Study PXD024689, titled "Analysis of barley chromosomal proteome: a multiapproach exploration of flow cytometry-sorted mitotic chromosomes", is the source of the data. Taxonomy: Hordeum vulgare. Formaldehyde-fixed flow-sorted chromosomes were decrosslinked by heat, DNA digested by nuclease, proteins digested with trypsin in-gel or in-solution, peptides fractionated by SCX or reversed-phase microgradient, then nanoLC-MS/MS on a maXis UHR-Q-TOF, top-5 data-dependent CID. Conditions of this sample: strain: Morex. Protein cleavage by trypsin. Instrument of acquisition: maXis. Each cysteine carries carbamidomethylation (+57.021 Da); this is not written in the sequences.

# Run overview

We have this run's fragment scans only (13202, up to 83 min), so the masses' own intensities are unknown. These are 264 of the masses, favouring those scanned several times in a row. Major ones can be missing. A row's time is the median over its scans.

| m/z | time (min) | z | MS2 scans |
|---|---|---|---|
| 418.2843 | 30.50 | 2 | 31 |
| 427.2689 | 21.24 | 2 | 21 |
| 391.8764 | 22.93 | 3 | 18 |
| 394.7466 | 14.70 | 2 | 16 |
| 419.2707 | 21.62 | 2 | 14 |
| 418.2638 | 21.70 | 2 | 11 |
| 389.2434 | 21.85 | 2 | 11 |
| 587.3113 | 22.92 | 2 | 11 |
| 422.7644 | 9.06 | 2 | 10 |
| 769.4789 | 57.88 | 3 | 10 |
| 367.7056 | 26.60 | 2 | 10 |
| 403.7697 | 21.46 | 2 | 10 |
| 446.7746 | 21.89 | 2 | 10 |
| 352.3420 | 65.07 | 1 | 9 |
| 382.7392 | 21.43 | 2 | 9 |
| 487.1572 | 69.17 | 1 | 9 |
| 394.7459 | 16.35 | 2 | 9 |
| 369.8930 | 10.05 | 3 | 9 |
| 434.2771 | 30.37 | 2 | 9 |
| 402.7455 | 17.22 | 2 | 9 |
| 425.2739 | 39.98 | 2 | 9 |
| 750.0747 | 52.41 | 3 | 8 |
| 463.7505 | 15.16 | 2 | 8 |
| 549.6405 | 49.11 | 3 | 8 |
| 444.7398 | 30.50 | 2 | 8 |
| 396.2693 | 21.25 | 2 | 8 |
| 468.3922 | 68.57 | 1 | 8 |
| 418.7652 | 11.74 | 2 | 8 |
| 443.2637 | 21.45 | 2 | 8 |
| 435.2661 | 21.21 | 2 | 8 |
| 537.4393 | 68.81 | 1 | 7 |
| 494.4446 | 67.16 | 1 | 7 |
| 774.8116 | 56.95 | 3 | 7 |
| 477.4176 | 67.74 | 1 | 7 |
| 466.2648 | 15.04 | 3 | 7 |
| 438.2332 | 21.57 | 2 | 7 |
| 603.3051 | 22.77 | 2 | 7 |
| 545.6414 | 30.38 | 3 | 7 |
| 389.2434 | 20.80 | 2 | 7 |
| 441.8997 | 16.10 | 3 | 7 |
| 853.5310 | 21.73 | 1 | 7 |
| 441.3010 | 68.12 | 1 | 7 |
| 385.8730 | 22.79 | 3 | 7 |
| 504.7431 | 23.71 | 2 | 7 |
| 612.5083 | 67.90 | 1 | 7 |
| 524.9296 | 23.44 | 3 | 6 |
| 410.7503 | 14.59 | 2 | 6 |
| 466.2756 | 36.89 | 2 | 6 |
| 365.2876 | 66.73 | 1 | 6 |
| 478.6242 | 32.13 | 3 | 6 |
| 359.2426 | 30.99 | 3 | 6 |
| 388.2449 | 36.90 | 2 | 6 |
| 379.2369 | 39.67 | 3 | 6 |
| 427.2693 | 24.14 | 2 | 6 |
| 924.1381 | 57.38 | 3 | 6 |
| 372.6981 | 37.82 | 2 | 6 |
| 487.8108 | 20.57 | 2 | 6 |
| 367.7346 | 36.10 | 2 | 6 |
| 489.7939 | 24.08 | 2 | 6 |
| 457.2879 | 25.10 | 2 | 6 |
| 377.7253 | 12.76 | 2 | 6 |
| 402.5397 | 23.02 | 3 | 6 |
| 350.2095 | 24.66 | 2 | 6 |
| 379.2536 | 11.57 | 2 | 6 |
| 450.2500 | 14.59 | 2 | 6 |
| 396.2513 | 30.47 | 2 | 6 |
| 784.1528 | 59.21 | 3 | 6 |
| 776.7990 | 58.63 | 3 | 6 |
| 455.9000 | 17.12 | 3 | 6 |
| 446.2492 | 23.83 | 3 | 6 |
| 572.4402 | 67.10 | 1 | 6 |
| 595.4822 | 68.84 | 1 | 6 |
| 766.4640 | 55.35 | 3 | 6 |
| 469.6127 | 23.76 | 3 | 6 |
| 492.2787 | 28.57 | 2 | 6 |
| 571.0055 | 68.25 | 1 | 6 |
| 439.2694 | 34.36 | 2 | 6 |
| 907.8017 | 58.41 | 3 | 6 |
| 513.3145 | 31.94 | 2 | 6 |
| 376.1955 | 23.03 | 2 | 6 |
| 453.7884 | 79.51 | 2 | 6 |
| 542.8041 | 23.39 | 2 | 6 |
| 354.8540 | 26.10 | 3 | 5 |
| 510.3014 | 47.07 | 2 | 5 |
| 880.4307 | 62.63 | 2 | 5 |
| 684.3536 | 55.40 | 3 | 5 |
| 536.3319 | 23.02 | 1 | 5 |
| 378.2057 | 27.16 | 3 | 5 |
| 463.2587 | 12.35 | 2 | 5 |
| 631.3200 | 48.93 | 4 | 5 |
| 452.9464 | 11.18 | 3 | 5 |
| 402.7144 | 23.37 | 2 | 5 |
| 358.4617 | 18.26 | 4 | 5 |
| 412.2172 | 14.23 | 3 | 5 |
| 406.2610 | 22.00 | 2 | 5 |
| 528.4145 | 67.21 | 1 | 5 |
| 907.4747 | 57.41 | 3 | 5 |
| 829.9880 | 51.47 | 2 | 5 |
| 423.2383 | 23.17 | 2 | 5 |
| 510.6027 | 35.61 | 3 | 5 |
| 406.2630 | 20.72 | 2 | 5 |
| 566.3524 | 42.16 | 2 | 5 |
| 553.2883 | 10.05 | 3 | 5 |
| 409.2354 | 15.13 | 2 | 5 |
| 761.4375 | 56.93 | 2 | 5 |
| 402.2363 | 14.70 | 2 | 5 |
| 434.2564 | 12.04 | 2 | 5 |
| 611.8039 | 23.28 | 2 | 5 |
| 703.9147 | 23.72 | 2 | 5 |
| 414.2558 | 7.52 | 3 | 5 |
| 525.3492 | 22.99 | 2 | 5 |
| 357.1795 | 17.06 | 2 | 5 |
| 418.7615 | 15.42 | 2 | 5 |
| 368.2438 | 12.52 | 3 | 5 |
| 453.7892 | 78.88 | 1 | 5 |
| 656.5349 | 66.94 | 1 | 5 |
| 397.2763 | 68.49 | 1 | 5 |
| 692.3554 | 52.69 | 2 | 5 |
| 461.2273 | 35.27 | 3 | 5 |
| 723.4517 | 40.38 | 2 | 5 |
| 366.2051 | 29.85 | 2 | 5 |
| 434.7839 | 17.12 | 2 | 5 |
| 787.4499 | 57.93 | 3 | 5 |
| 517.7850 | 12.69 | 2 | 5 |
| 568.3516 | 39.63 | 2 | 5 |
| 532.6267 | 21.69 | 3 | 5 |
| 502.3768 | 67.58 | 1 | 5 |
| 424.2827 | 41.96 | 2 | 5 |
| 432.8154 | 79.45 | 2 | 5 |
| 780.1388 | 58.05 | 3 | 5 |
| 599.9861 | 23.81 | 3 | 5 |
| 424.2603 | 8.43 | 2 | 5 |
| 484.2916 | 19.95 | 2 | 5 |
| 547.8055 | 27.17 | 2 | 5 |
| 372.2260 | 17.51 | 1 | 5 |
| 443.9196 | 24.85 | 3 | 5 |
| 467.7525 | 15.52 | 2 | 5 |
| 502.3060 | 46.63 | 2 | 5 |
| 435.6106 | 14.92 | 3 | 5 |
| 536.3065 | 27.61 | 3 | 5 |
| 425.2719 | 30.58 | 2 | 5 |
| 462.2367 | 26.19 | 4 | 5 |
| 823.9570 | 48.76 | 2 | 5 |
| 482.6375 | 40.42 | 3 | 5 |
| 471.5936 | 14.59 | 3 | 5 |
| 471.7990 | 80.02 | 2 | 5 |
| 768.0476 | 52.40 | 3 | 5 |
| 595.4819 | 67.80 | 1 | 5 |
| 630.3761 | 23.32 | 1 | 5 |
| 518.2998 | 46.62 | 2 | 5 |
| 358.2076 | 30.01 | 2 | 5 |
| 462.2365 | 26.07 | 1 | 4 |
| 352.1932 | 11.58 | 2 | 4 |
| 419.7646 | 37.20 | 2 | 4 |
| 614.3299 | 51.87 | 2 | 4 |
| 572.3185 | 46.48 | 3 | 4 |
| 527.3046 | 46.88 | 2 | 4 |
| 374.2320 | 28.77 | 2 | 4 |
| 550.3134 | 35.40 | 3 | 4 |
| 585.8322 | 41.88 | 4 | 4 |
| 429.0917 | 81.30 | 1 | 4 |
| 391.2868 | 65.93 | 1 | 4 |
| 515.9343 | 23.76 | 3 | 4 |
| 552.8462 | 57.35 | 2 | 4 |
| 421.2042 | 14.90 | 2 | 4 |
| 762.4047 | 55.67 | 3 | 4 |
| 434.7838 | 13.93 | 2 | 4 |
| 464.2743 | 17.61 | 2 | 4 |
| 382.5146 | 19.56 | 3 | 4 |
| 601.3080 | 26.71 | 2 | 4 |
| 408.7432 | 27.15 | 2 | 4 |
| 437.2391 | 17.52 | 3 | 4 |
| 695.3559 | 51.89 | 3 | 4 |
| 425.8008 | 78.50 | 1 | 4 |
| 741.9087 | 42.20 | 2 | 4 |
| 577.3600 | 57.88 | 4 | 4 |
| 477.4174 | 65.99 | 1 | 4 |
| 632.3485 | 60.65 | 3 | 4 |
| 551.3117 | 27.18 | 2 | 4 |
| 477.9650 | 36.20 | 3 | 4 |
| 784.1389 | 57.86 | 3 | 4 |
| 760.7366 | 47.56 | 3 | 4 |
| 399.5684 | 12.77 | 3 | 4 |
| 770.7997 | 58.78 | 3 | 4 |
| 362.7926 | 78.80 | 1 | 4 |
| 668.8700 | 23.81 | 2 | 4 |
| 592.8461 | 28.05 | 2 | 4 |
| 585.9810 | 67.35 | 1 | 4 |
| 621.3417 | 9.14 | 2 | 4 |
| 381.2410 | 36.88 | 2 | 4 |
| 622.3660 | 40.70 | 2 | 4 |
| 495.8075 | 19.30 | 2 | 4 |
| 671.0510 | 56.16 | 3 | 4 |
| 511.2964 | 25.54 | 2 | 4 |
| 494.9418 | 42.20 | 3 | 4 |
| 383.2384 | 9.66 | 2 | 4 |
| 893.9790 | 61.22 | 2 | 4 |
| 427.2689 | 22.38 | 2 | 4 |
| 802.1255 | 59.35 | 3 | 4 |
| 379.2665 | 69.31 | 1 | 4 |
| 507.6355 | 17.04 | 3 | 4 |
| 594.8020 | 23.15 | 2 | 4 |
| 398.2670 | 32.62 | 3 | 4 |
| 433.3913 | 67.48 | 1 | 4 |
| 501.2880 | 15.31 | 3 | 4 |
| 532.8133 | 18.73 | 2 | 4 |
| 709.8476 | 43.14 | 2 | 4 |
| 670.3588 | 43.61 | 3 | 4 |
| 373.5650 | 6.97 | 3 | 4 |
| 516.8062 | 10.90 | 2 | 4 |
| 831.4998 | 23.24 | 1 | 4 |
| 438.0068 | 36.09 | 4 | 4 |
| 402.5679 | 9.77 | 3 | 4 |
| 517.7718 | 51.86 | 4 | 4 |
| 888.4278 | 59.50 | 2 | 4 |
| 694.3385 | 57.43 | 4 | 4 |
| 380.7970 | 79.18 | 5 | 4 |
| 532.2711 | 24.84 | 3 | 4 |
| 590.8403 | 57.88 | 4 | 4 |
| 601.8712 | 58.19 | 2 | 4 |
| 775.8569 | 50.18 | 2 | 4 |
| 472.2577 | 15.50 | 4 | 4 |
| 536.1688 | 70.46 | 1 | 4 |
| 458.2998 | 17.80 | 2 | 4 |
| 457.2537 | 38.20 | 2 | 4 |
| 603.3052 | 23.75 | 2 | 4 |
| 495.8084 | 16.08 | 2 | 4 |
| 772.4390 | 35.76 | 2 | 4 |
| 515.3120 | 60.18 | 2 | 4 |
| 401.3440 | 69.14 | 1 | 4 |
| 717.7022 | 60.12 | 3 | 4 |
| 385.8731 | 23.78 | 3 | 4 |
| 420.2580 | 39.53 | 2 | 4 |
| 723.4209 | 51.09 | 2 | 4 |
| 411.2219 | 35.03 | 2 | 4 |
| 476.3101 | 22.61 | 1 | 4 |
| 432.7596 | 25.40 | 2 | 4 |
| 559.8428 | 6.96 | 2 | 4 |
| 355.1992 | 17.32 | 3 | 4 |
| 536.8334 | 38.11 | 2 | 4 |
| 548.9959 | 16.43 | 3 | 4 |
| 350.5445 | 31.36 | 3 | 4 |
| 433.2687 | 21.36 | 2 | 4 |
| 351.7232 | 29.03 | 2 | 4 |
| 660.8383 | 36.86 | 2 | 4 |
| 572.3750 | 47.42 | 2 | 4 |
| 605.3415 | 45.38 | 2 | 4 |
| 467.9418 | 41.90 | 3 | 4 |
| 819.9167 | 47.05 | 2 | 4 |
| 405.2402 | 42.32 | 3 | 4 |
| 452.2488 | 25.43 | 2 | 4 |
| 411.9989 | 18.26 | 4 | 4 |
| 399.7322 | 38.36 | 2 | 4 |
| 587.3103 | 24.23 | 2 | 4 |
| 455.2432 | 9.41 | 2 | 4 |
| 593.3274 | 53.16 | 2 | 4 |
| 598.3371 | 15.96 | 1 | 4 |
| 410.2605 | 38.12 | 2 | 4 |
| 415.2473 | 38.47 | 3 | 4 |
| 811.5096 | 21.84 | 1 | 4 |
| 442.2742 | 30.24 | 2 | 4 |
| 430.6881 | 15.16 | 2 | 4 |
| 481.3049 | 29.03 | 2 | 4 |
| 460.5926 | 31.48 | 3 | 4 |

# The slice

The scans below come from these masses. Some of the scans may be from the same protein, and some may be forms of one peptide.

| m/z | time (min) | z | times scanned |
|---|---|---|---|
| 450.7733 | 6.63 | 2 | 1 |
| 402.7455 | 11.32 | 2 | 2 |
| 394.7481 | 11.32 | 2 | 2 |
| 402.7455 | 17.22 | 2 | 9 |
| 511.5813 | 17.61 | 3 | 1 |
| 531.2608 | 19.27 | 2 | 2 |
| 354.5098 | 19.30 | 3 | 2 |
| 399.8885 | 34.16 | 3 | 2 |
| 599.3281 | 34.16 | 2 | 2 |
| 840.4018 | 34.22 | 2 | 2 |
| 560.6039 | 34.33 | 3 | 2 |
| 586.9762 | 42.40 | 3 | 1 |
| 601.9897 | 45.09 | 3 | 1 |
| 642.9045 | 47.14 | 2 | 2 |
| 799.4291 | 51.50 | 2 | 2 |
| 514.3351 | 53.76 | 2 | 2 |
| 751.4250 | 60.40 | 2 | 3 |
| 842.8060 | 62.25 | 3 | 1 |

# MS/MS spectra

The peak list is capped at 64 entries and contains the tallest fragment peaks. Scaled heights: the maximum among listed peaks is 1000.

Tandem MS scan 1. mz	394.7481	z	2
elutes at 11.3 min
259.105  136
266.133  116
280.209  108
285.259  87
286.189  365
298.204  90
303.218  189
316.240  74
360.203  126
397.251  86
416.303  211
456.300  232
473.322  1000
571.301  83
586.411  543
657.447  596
Peak assignments: 286.189 is y2-17, 303.218 is y2, 416.303 is y3, 456.300 is y4-17, 473.322 is y4, 586.411 is y5, 657.447 is y6
Proposed sequence: MALGIKR
Reliability: 0.99

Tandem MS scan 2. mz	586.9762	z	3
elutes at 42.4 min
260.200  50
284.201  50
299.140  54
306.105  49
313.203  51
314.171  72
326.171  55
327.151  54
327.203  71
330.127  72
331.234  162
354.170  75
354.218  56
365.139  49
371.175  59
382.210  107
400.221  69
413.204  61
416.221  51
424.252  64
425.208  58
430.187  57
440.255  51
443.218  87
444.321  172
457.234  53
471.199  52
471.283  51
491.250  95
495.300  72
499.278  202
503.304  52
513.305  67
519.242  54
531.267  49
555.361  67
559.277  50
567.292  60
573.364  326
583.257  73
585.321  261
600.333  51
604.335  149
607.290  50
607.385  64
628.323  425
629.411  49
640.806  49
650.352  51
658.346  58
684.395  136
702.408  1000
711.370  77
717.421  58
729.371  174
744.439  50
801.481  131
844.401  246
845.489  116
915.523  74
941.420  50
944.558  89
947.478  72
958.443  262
Peak assignments: 260.200 is y2, 313.203 is b3, 314.171 is int. EIA, 331.234 is y3, 443.218 is int. EEIA, 444.321 is y4, 471.283 is a4, 499.278 is b4, 555.361 is y5-18, 573.364 is y5, 600.333 is a5, 628.323 is b5, 684.395 is y6-18, 702.408 is y6, 711.370 is b6-18, 729.371 is b6, 801.481 is y7, 844.401 is b7, 915.523 is y8, 941.420 is b8-17, 958.443 is b8
Proposed sequence: VRGWETDNVEEIALK
Reliability: 0.99

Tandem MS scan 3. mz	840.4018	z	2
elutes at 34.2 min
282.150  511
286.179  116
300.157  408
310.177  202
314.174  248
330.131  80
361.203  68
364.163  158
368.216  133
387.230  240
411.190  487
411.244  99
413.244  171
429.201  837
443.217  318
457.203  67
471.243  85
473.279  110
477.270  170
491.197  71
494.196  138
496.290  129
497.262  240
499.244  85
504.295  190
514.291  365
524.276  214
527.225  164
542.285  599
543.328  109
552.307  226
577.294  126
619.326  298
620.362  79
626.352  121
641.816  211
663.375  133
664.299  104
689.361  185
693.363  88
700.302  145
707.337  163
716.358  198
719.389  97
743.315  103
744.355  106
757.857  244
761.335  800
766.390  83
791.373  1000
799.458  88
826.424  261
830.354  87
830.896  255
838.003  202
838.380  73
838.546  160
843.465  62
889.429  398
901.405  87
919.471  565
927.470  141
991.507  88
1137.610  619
Peak assignments: 364.163 is int. PHE, 504.295 is b4, 527.225 is y4, 577.294 is b10(2+), 619.326 is b5, 641.816 is b11(2+), 707.337 is b12(2+), 743.315 is y6-18, 757.857 is b13(2+), 761.335 is y6, 791.373 is b7, 889.429 is y7, 919.471 is b8
Proposed sequence: FSLRDGDKPHEMTF
Reliability: 0.99

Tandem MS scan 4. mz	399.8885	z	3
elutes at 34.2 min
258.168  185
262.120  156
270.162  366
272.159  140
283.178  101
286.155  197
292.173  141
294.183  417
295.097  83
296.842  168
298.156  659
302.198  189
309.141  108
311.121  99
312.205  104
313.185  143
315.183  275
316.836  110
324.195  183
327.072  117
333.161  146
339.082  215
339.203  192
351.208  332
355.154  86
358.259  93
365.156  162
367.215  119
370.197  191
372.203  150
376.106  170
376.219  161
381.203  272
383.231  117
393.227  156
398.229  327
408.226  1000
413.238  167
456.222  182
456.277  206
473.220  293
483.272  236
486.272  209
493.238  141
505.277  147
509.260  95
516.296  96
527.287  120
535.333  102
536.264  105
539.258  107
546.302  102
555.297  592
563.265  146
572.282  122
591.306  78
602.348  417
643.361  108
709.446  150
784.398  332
Peak assignments: 262.120 is int. FGG, 286.155 is b2, 294.183 is y2, 351.208 is y3, 372.203 is int. WKG, 408.226 is y4, 555.297 is y5, 643.361 is b6, 784.398 is y8
Proposed sequence: VWKGTAFGGFK
Reliability: 0.99

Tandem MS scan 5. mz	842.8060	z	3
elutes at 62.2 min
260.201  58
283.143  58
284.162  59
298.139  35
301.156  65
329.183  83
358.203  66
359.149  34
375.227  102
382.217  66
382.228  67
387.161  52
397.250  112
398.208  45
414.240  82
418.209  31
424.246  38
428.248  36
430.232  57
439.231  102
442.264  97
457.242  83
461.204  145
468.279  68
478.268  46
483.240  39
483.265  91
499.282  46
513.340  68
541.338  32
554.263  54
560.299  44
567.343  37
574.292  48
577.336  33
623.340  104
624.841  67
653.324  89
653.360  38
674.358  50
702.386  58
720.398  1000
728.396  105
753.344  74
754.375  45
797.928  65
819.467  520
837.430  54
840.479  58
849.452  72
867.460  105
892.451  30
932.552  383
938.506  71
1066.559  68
Peak assignments: 260.201 is y2, 284.162 is b3-18, 329.183 is int. QTV, 358.203 is y3-17, 375.227 is y3, 414.240 is int. TIAQ, 430.232 is int. QTVT, 439.231 is b4, 461.204 is int. PTFD, 554.263 is b5, 574.292 is int. PTFDI, 623.340 is y5, 624.841 is b12-18(2+), 653.324 is b6, 702.386 is y6-18, 720.398 is y6, 754.375 is b7, 797.928 is b15(2+), 819.467 is y7, 849.452 is b8-18, 867.460 is b8, 932.552 is y8, 938.506 is b9, 1066.559 is b10
Proposed sequence: SLTHDVTIAQTVTNIIVPTFDIK
Reliability: 0.99

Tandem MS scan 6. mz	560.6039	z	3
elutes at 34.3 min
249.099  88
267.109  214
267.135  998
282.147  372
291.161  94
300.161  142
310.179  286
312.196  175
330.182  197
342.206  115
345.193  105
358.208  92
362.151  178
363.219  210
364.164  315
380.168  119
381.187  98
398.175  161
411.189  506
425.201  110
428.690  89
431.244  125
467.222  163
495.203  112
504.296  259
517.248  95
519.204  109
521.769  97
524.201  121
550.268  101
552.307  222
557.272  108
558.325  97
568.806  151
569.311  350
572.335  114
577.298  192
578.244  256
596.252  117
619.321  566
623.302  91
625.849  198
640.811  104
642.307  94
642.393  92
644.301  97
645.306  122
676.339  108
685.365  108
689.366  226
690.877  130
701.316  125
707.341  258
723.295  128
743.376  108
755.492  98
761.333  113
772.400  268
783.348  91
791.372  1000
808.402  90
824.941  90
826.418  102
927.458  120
The same neutral mass as scan 3, at another charge and at about the same time. Recurring here: scan 3's b4, b5, b7, b10(2+), b12(2+) and y6.
Peak assignments: 267.135 is y2, 330.182 is b3-18, 363.219 is int. KPH, 364.164 is int. PHE, 380.168 is y3-18, 398.175 is y3, 495.203 is int. PHEM, 504.296 is b4, 577.298 is b10(2+), 596.252 is int. PHEMT, 619.321 is b5, 676.339 is b6, 707.341 is b12(2+), 761.333 is y6, 791.372 is b7
Proposed sequence: FSLRDGDKPHEMTF
Reliability: 0.99

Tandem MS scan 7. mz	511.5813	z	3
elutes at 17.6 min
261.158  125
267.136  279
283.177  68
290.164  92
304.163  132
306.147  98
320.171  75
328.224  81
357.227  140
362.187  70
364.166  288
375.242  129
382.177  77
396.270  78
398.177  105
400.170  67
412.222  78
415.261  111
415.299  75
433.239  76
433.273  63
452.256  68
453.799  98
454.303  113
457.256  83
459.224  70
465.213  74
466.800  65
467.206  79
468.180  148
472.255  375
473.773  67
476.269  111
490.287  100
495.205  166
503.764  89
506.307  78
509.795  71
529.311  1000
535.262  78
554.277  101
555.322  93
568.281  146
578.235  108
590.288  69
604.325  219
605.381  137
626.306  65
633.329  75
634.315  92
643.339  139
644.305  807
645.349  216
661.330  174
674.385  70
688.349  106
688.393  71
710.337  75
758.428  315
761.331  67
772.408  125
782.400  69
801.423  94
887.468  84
Against scan 3, the neutral mass is about 147.07 Da lighter. Recurring here: scan 3's y6. Moved by the same mass, divided by the ion's charge: that scan's b4 to 357.227 (b3 here), b5 to 472.255 (b4 here), b7 to 644.305 (b6 here), b8 to 772.408 (b7 here), b10(2+) to 503.764 (b9(2+) here).
Peak assignments: 267.136 is y2, 357.227 is b3, 364.166 is int. PHE, 398.177 is y3, 472.255 is b4, 495.205 is int. PHEM, 503.764 is b9(2+), 568.281 is b10(2+), 644.305 is b6, 761.331 is y6, 772.408 is b7
Proposed sequence: SLRDGDKPHEMTF
Reliability: 0.99

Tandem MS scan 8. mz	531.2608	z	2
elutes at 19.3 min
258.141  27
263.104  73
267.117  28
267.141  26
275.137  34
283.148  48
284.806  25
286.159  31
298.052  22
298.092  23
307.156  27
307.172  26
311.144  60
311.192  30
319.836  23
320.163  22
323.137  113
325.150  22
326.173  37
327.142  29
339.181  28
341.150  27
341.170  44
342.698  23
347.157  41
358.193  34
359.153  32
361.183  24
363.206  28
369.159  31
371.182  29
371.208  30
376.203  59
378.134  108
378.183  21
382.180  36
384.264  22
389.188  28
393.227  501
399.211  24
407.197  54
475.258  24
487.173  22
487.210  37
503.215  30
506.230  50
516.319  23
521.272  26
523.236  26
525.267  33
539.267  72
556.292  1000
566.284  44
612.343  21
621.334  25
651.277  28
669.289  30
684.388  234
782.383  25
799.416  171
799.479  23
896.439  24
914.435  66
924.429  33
Peak assignments: 263.104 is b2, 283.148 is int. YF-28, 311.144 is int. YF, 342.698 is y5(2+), 376.203 is y3-17, 378.134 is b3, 382.180 is int. YFA, 393.227 is y3, 407.197 is int. DKY, 506.230 is b4, 539.267 is y4-17, 556.292 is y4, 651.277 is b5-18, 669.289 is b5, 684.388 is y5, 782.383 is y6-17, 799.416 is y6, 896.439 is y7-18, 914.435 is y7
Proposed sequence: FDDKYFAR
Reliability: 0.99

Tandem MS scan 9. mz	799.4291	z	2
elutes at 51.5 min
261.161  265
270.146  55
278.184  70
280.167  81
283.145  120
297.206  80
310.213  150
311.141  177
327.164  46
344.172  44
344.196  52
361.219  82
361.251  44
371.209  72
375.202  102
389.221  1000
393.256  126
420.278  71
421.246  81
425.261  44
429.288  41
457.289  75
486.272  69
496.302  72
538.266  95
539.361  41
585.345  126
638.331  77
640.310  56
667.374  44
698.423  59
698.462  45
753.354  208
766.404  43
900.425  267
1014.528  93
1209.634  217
Peak assignments: 261.161 is b2, 310.213 is int. PVI, 361.219 is a3, 371.209 is b3-18, 375.202 is y3, 389.221 is b3, 486.272 is b4, 538.266 is y4, 585.345 is b5, 698.423 is b6, 753.354 is y6, 900.425 is y7, 1209.634 is y10
Proposed sequence: FLQPVIFNTYEAR
Reliability: 0.99

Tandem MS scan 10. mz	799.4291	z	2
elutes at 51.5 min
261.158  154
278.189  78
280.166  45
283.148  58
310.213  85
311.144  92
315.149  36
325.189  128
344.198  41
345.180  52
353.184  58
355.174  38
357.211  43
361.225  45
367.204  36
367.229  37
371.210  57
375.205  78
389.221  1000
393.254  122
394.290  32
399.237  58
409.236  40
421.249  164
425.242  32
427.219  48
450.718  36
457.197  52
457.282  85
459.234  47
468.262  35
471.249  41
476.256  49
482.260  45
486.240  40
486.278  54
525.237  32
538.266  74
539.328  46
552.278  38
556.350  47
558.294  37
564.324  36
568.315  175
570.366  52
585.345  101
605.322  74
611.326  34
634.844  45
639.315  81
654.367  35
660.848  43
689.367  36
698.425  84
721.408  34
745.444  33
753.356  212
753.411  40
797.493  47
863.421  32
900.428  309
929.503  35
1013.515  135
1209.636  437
The same precursor as scan 9 and at about the same time. Shared peaks include scan 9's b4, b5, b6, y3, y4, y6, y7 and y10.
Peak assignments: 310.213 is int. PVI, 325.189 is int. QPV, 361.225 is a3, 371.210 is b3-18, 375.205 is y3, 389.221 is b3, 450.718 is y7(2+), 457.282 is int. PVIF, 468.262 is b4-18, 476.256 is int. IFNT, 486.278 is b4, 538.266 is y4, 568.315 is b5-17, 585.345 is b5, 605.322 is y10(2+), 639.315 is y5, 698.425 is b6, 753.356 is y6, 900.428 is y7, 1013.515 is y8, 1209.636 is y10
Proposed sequence: FLQPVIFNTYEAR
Reliability: 0.99

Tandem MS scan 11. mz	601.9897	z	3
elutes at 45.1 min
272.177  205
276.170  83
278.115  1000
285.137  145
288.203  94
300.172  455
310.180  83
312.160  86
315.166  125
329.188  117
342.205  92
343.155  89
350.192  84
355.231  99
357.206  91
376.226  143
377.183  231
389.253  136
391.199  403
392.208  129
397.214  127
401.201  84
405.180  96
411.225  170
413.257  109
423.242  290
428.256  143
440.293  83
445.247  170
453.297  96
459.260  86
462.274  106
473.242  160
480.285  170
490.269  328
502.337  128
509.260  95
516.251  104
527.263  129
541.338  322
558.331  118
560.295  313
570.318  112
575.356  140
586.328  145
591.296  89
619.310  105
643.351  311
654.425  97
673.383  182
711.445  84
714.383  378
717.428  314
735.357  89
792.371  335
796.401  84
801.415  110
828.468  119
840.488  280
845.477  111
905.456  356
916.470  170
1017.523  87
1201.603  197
Peak assignments: 276.170 is y2, 376.226 is b3, 377.183 is int. VYN, 391.199 is int. YNL, 423.242 is y3, 462.274 is a4, 473.242 is b4-17, 490.269 is b4, 509.260 is y9(2+), 527.263 is int. ELHF, 560.295 is y4, 586.328 is b5-17, 673.383 is y5, 796.401 is y14(2+), 916.470 is y8, 1017.523 is y9, 1201.603 is y11
Proposed sequence: LVYNLPSTGGELHFTR
Reliability: 0.99

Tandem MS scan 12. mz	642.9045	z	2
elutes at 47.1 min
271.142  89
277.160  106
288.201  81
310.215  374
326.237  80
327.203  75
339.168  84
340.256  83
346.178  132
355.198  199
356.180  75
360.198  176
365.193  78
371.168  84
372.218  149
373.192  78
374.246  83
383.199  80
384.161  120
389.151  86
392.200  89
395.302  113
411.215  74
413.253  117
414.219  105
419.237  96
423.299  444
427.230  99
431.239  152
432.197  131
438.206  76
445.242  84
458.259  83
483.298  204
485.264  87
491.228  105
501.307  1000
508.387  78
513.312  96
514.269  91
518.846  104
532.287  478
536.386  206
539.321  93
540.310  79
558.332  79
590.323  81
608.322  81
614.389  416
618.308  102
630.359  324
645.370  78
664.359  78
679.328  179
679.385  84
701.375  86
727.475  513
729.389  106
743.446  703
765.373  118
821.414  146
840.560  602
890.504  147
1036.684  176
Peak assignments: 310.215 is int. PVI, 346.178 is b3, 355.198 is int. PKE, 423.299 is int. PVIL, 427.230 is b4-18, 445.242 is b4, 483.298 is y4-18, 501.307 is y4, 518.846 is y9(2+), 536.386 is int. PVILL, 558.332 is b5, 614.389 is y5, 727.475 is y6, 840.560 is y7, 1036.684 is y9
Proposed sequence: TFPVILLPKEK
Reliability: 0.99

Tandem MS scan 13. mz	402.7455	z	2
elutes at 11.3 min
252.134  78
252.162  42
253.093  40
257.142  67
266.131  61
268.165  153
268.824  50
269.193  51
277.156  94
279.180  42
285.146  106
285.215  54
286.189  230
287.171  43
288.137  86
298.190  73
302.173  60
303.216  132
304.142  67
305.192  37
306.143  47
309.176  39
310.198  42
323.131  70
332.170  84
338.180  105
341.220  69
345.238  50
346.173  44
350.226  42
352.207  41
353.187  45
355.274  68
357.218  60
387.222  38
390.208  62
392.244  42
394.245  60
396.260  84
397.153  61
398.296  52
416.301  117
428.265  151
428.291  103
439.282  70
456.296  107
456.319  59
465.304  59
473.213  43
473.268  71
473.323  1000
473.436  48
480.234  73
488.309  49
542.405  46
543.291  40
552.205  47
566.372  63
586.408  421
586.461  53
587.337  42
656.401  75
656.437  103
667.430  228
Relative to scan 1, this peptide measures about 15.99 Da heavier. Shared peaks include scan 1's y2, y3, y4 and y5.
Peak assignments: 286.189 is y2-17, 303.216 is y2, 332.170 is b3, 416.301 is y3, 456.296 is y4-17, 473.323 is y4, 566.372 is b6-64, 586.408 is y5
Proposed sequence: M(+15.99)ALGIKR
Reliability: 0.90

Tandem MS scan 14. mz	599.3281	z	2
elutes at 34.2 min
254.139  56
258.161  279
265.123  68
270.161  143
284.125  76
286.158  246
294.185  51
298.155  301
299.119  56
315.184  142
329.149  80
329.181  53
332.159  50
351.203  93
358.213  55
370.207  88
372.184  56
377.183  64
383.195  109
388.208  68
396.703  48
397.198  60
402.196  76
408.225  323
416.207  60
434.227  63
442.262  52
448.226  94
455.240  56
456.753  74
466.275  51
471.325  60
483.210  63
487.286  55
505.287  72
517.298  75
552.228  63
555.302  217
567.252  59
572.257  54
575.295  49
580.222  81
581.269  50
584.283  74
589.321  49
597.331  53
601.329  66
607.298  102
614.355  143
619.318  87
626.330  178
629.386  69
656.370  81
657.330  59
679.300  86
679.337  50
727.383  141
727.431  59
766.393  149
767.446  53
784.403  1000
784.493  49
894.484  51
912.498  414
Same neutral mass as scan 4, in a different charge state and at about the same time. Recurring here: that scan's b2, y2, y3, y4, y5 and y8.
Peak assignments: 258.161 is a2, 286.158 is b2, 294.185 is y2, 315.184 is int. WK, 351.203 is y3, 377.183 is int. GTAF, 408.225 is y4, 456.753 is y9(2+), 555.302 is y5, 626.330 is y6, 727.383 is y7, 766.393 is y8-18, 784.403 is y8, 894.484 is y9-18, 912.498 is y9
Proposed sequence: VWKGTAFGGFK
Reliability: 0.99

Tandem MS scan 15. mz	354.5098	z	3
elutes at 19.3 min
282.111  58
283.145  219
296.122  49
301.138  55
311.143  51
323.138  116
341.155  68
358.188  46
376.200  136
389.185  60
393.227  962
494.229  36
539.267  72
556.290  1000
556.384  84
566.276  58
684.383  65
The same neutral mass as scan 8, in a different charge state and at about the same time. Shared peaks include scan 8's y3, y4 and y5.
Peak assignments: 376.200 is y3-17, 393.227 is y3, 539.267 is y4-17, 556.290 is y4, 684.383 is y5
Proposed sequence: FDDKYFAR
Reliability: 0.90

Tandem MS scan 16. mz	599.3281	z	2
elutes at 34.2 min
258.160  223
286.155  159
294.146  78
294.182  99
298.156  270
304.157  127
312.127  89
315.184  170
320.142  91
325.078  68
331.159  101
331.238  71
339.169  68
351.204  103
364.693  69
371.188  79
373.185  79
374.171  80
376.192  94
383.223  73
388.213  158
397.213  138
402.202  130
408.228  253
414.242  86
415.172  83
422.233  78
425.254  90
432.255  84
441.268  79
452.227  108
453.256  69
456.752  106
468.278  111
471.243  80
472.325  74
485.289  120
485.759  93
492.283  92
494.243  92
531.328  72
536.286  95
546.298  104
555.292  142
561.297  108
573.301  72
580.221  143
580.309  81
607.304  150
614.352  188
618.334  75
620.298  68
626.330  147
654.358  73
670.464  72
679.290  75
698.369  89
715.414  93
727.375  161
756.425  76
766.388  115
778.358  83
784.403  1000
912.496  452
Same precursor as scan 14 and at about the same time. The peaks in common include scan 14's y3, y4, y5, y6, y7, y8, y9 and y9(2+).
Peak assignments: 258.160 is a2, 286.155 is b2, 294.182 is y2, 351.204 is y3, 408.228 is y4, 453.256 is b4-18, 456.752 is y9(2+), 555.292 is y5, 626.330 is y6, 727.375 is y7, 766.388 is y8-18, 784.403 is y8, 912.496 is y9
Proposed sequence: VWKGTAFGGFK
Reliability: 0.99

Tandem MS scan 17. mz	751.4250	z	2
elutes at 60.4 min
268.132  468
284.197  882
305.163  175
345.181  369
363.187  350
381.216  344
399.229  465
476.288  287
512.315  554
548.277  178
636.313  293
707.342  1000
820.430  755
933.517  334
Peak assignments: 284.197 is b3, 345.181 is y3-18, 363.187 is y3, 399.229 is int. IPST, 636.313 is y5, 707.342 is y6, 820.430 is y7, 933.517 is y8
Proposed sequence: GLIPSTILACLESK
Reliability: 0.90

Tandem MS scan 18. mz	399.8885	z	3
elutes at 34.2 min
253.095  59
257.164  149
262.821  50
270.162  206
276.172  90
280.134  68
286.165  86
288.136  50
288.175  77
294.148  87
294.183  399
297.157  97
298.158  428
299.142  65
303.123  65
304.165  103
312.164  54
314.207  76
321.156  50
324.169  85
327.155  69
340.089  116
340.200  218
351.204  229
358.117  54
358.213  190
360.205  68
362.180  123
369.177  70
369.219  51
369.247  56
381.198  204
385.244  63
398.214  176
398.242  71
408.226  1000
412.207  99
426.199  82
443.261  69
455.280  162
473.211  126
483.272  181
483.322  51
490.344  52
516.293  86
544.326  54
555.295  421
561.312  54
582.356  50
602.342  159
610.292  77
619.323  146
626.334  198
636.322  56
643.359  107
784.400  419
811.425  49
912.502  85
Same precursor as scan 4 and at about the same time. Recurring here: scan 4's b6, y2, y3, y4, y5 and y8.
Peak assignments: 276.172 is y2-18, 294.183 is y2, 351.204 is y3, 358.213 is int. KGTA, 408.226 is y4, 555.295 is y5, 626.334 is y6, 643.359 is b6, 784.400 is y8, 912.502 is y9
Proposed sequence: VWKGTAFGGFK
Reliability: 0.99

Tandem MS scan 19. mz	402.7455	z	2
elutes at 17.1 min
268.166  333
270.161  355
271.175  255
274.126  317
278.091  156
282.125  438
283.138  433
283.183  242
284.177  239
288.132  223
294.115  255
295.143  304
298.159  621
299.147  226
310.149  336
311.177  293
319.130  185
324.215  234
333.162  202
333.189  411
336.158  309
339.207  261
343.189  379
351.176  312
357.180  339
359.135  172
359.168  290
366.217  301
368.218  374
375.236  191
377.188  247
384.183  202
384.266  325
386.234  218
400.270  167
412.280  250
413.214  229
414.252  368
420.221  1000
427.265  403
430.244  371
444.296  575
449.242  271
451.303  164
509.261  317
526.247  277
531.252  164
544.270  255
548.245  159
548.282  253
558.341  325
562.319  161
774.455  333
Peak assignments: none made
Proposed sequence: no peptide assigned

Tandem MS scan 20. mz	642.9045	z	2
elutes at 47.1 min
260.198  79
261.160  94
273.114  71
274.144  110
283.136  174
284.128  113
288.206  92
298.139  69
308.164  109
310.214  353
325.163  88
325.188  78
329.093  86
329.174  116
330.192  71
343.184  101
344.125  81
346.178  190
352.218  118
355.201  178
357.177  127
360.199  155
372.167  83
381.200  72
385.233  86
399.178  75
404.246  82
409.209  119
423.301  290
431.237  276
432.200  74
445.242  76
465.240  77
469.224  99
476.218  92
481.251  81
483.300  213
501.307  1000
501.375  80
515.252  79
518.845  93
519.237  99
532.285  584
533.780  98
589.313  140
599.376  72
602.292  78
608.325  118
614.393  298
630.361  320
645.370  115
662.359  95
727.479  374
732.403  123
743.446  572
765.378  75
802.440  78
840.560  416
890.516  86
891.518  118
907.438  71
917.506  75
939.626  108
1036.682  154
Same precursor as scan 12 and at about the same time. Recurring here: that scan's b3, b4, y4, y5, y6, y7, y9 and y9(2+).
Peak assignments: 310.214 is int. PVI, 346.178 is b3, 355.201 is int. PKE, 404.246 is y3, 423.301 is int. PVIL, 445.242 is b4, 483.300 is y4-18, 501.307 is y4, 518.845 is y9(2+), 614.393 is y5, 727.479 is y6, 840.560 is y7, 939.626 is y8, 1036.682 is y9
Proposed sequence: TFPVILLPKEK
Reliability: 0.99

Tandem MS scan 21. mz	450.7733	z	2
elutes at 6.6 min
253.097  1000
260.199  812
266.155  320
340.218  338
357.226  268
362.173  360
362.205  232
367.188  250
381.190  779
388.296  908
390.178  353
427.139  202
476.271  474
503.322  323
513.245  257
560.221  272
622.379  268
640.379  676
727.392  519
Peak assignments: 260.199 is y2, 381.190 is int. HDK, 388.296 is y3, 503.322 is y4, 513.245 is b4, 622.379 is y5-18, 640.379 is y5
Proposed sequence: FLHDKIK
Reliability: 0.85

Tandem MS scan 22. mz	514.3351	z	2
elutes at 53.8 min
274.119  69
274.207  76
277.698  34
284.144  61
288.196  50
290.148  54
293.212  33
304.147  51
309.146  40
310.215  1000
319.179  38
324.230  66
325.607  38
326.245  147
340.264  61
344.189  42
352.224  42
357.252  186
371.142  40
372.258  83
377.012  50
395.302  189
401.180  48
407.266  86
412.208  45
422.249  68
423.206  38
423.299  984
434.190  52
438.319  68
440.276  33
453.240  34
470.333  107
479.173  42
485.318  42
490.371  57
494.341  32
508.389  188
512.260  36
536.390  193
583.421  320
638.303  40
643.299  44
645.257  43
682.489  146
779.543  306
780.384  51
Relative to scan 12, the neutral mass is about 257.14 Da lighter. Shifted by that mass: scan 12's y5 to 357.252 (y3 here), y6 to 470.333 (y4 here), y7 to 583.421 (y5 here), y9 to 779.543 (y7 here).
Peak assignments: 357.252 is y3, 470.333 is y4, 583.421 is y5, 682.489 is y6, 779.543 is y7
Proposed sequence: TFPVILLPK
Reliability: 0.99

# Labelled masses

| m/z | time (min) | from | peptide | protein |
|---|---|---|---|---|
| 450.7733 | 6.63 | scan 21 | FLHDKIK | Patatin (M0YXC5) |
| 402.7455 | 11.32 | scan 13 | M(+15.99)ALGIKR | Predicted protein (F2D0I7) |
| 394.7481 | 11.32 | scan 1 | MALGIKR | Predicted protein (F2D0I7) |
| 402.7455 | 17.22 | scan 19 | unknown | - |
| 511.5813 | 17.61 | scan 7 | SLRDGDKPHEMTF | Predicted protein (F2D0I7) |
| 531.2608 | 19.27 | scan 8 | FDDKYFAR | Predicted protein (F2D0I7) |
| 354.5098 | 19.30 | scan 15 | FDDKYFAR | Predicted protein (F2D0I7) |
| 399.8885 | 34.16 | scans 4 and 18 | VWKGTAFGGFK | S-(hydroxymethyl)glutathione dehydrogenase (A0A8I6YNZ7) |
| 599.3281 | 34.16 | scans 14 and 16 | VWKGTAFGGFK | S-(hydroxymethyl)glutathione dehydrogenase (A0A8I6YNZ7) |
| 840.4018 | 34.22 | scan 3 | FSLRDGDKPHEMTF | Predicted protein (F2D0I7) |
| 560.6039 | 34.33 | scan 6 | FSLRDGDKPHEMTF | Predicted protein (F2D0I7) |
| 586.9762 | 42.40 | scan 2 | VRGWETDNVEEIALK | Adenosine kinase (A0A8I6Y2R6) |
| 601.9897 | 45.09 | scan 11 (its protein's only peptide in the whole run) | LVYNLPSTGGELHFTR | Structural maintenance of chromosomes protein (A0A8I6YMV1) (rests on one peptide) |
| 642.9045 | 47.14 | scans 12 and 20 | TFPVILLPKEK | Adenosine kinase (A0A8I6Y2R6) |
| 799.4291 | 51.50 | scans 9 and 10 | FLQPVIFNTYEAR | Patatin (M0YXC5) |
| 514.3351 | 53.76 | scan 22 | TFPVILLPK | Adenosine kinase (A0A8I6Y2R6) |
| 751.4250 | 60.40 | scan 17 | GLIPSTILACLESK | Patatin (M0YXC5) |
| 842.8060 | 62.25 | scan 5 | SLTHDVTIAQTVTNIIVPTFDIK | Patatin (M0YXC5) |

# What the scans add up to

- Scans 1, 3, 6, 7, 8, 13 and 15: 4 peptides of Predicted protein (F2D0I7). These scans cover residues 7-13, 142-149 and 206-219 of its 219 residues.
- Scans 2, 12, 20 and 22: 3 peptides of Adenosine kinase (LOC123406230, A0A8I6Y2R6). These scans cover residues 232-246 and 280-290 of its 344 residues.
- Scans 5, 9, 10, 17 and 21: 4 peptides of Patatin (LOC123404752, M0YXC5). These scans cover residues 34-47 and 133-175 of its 408 residues.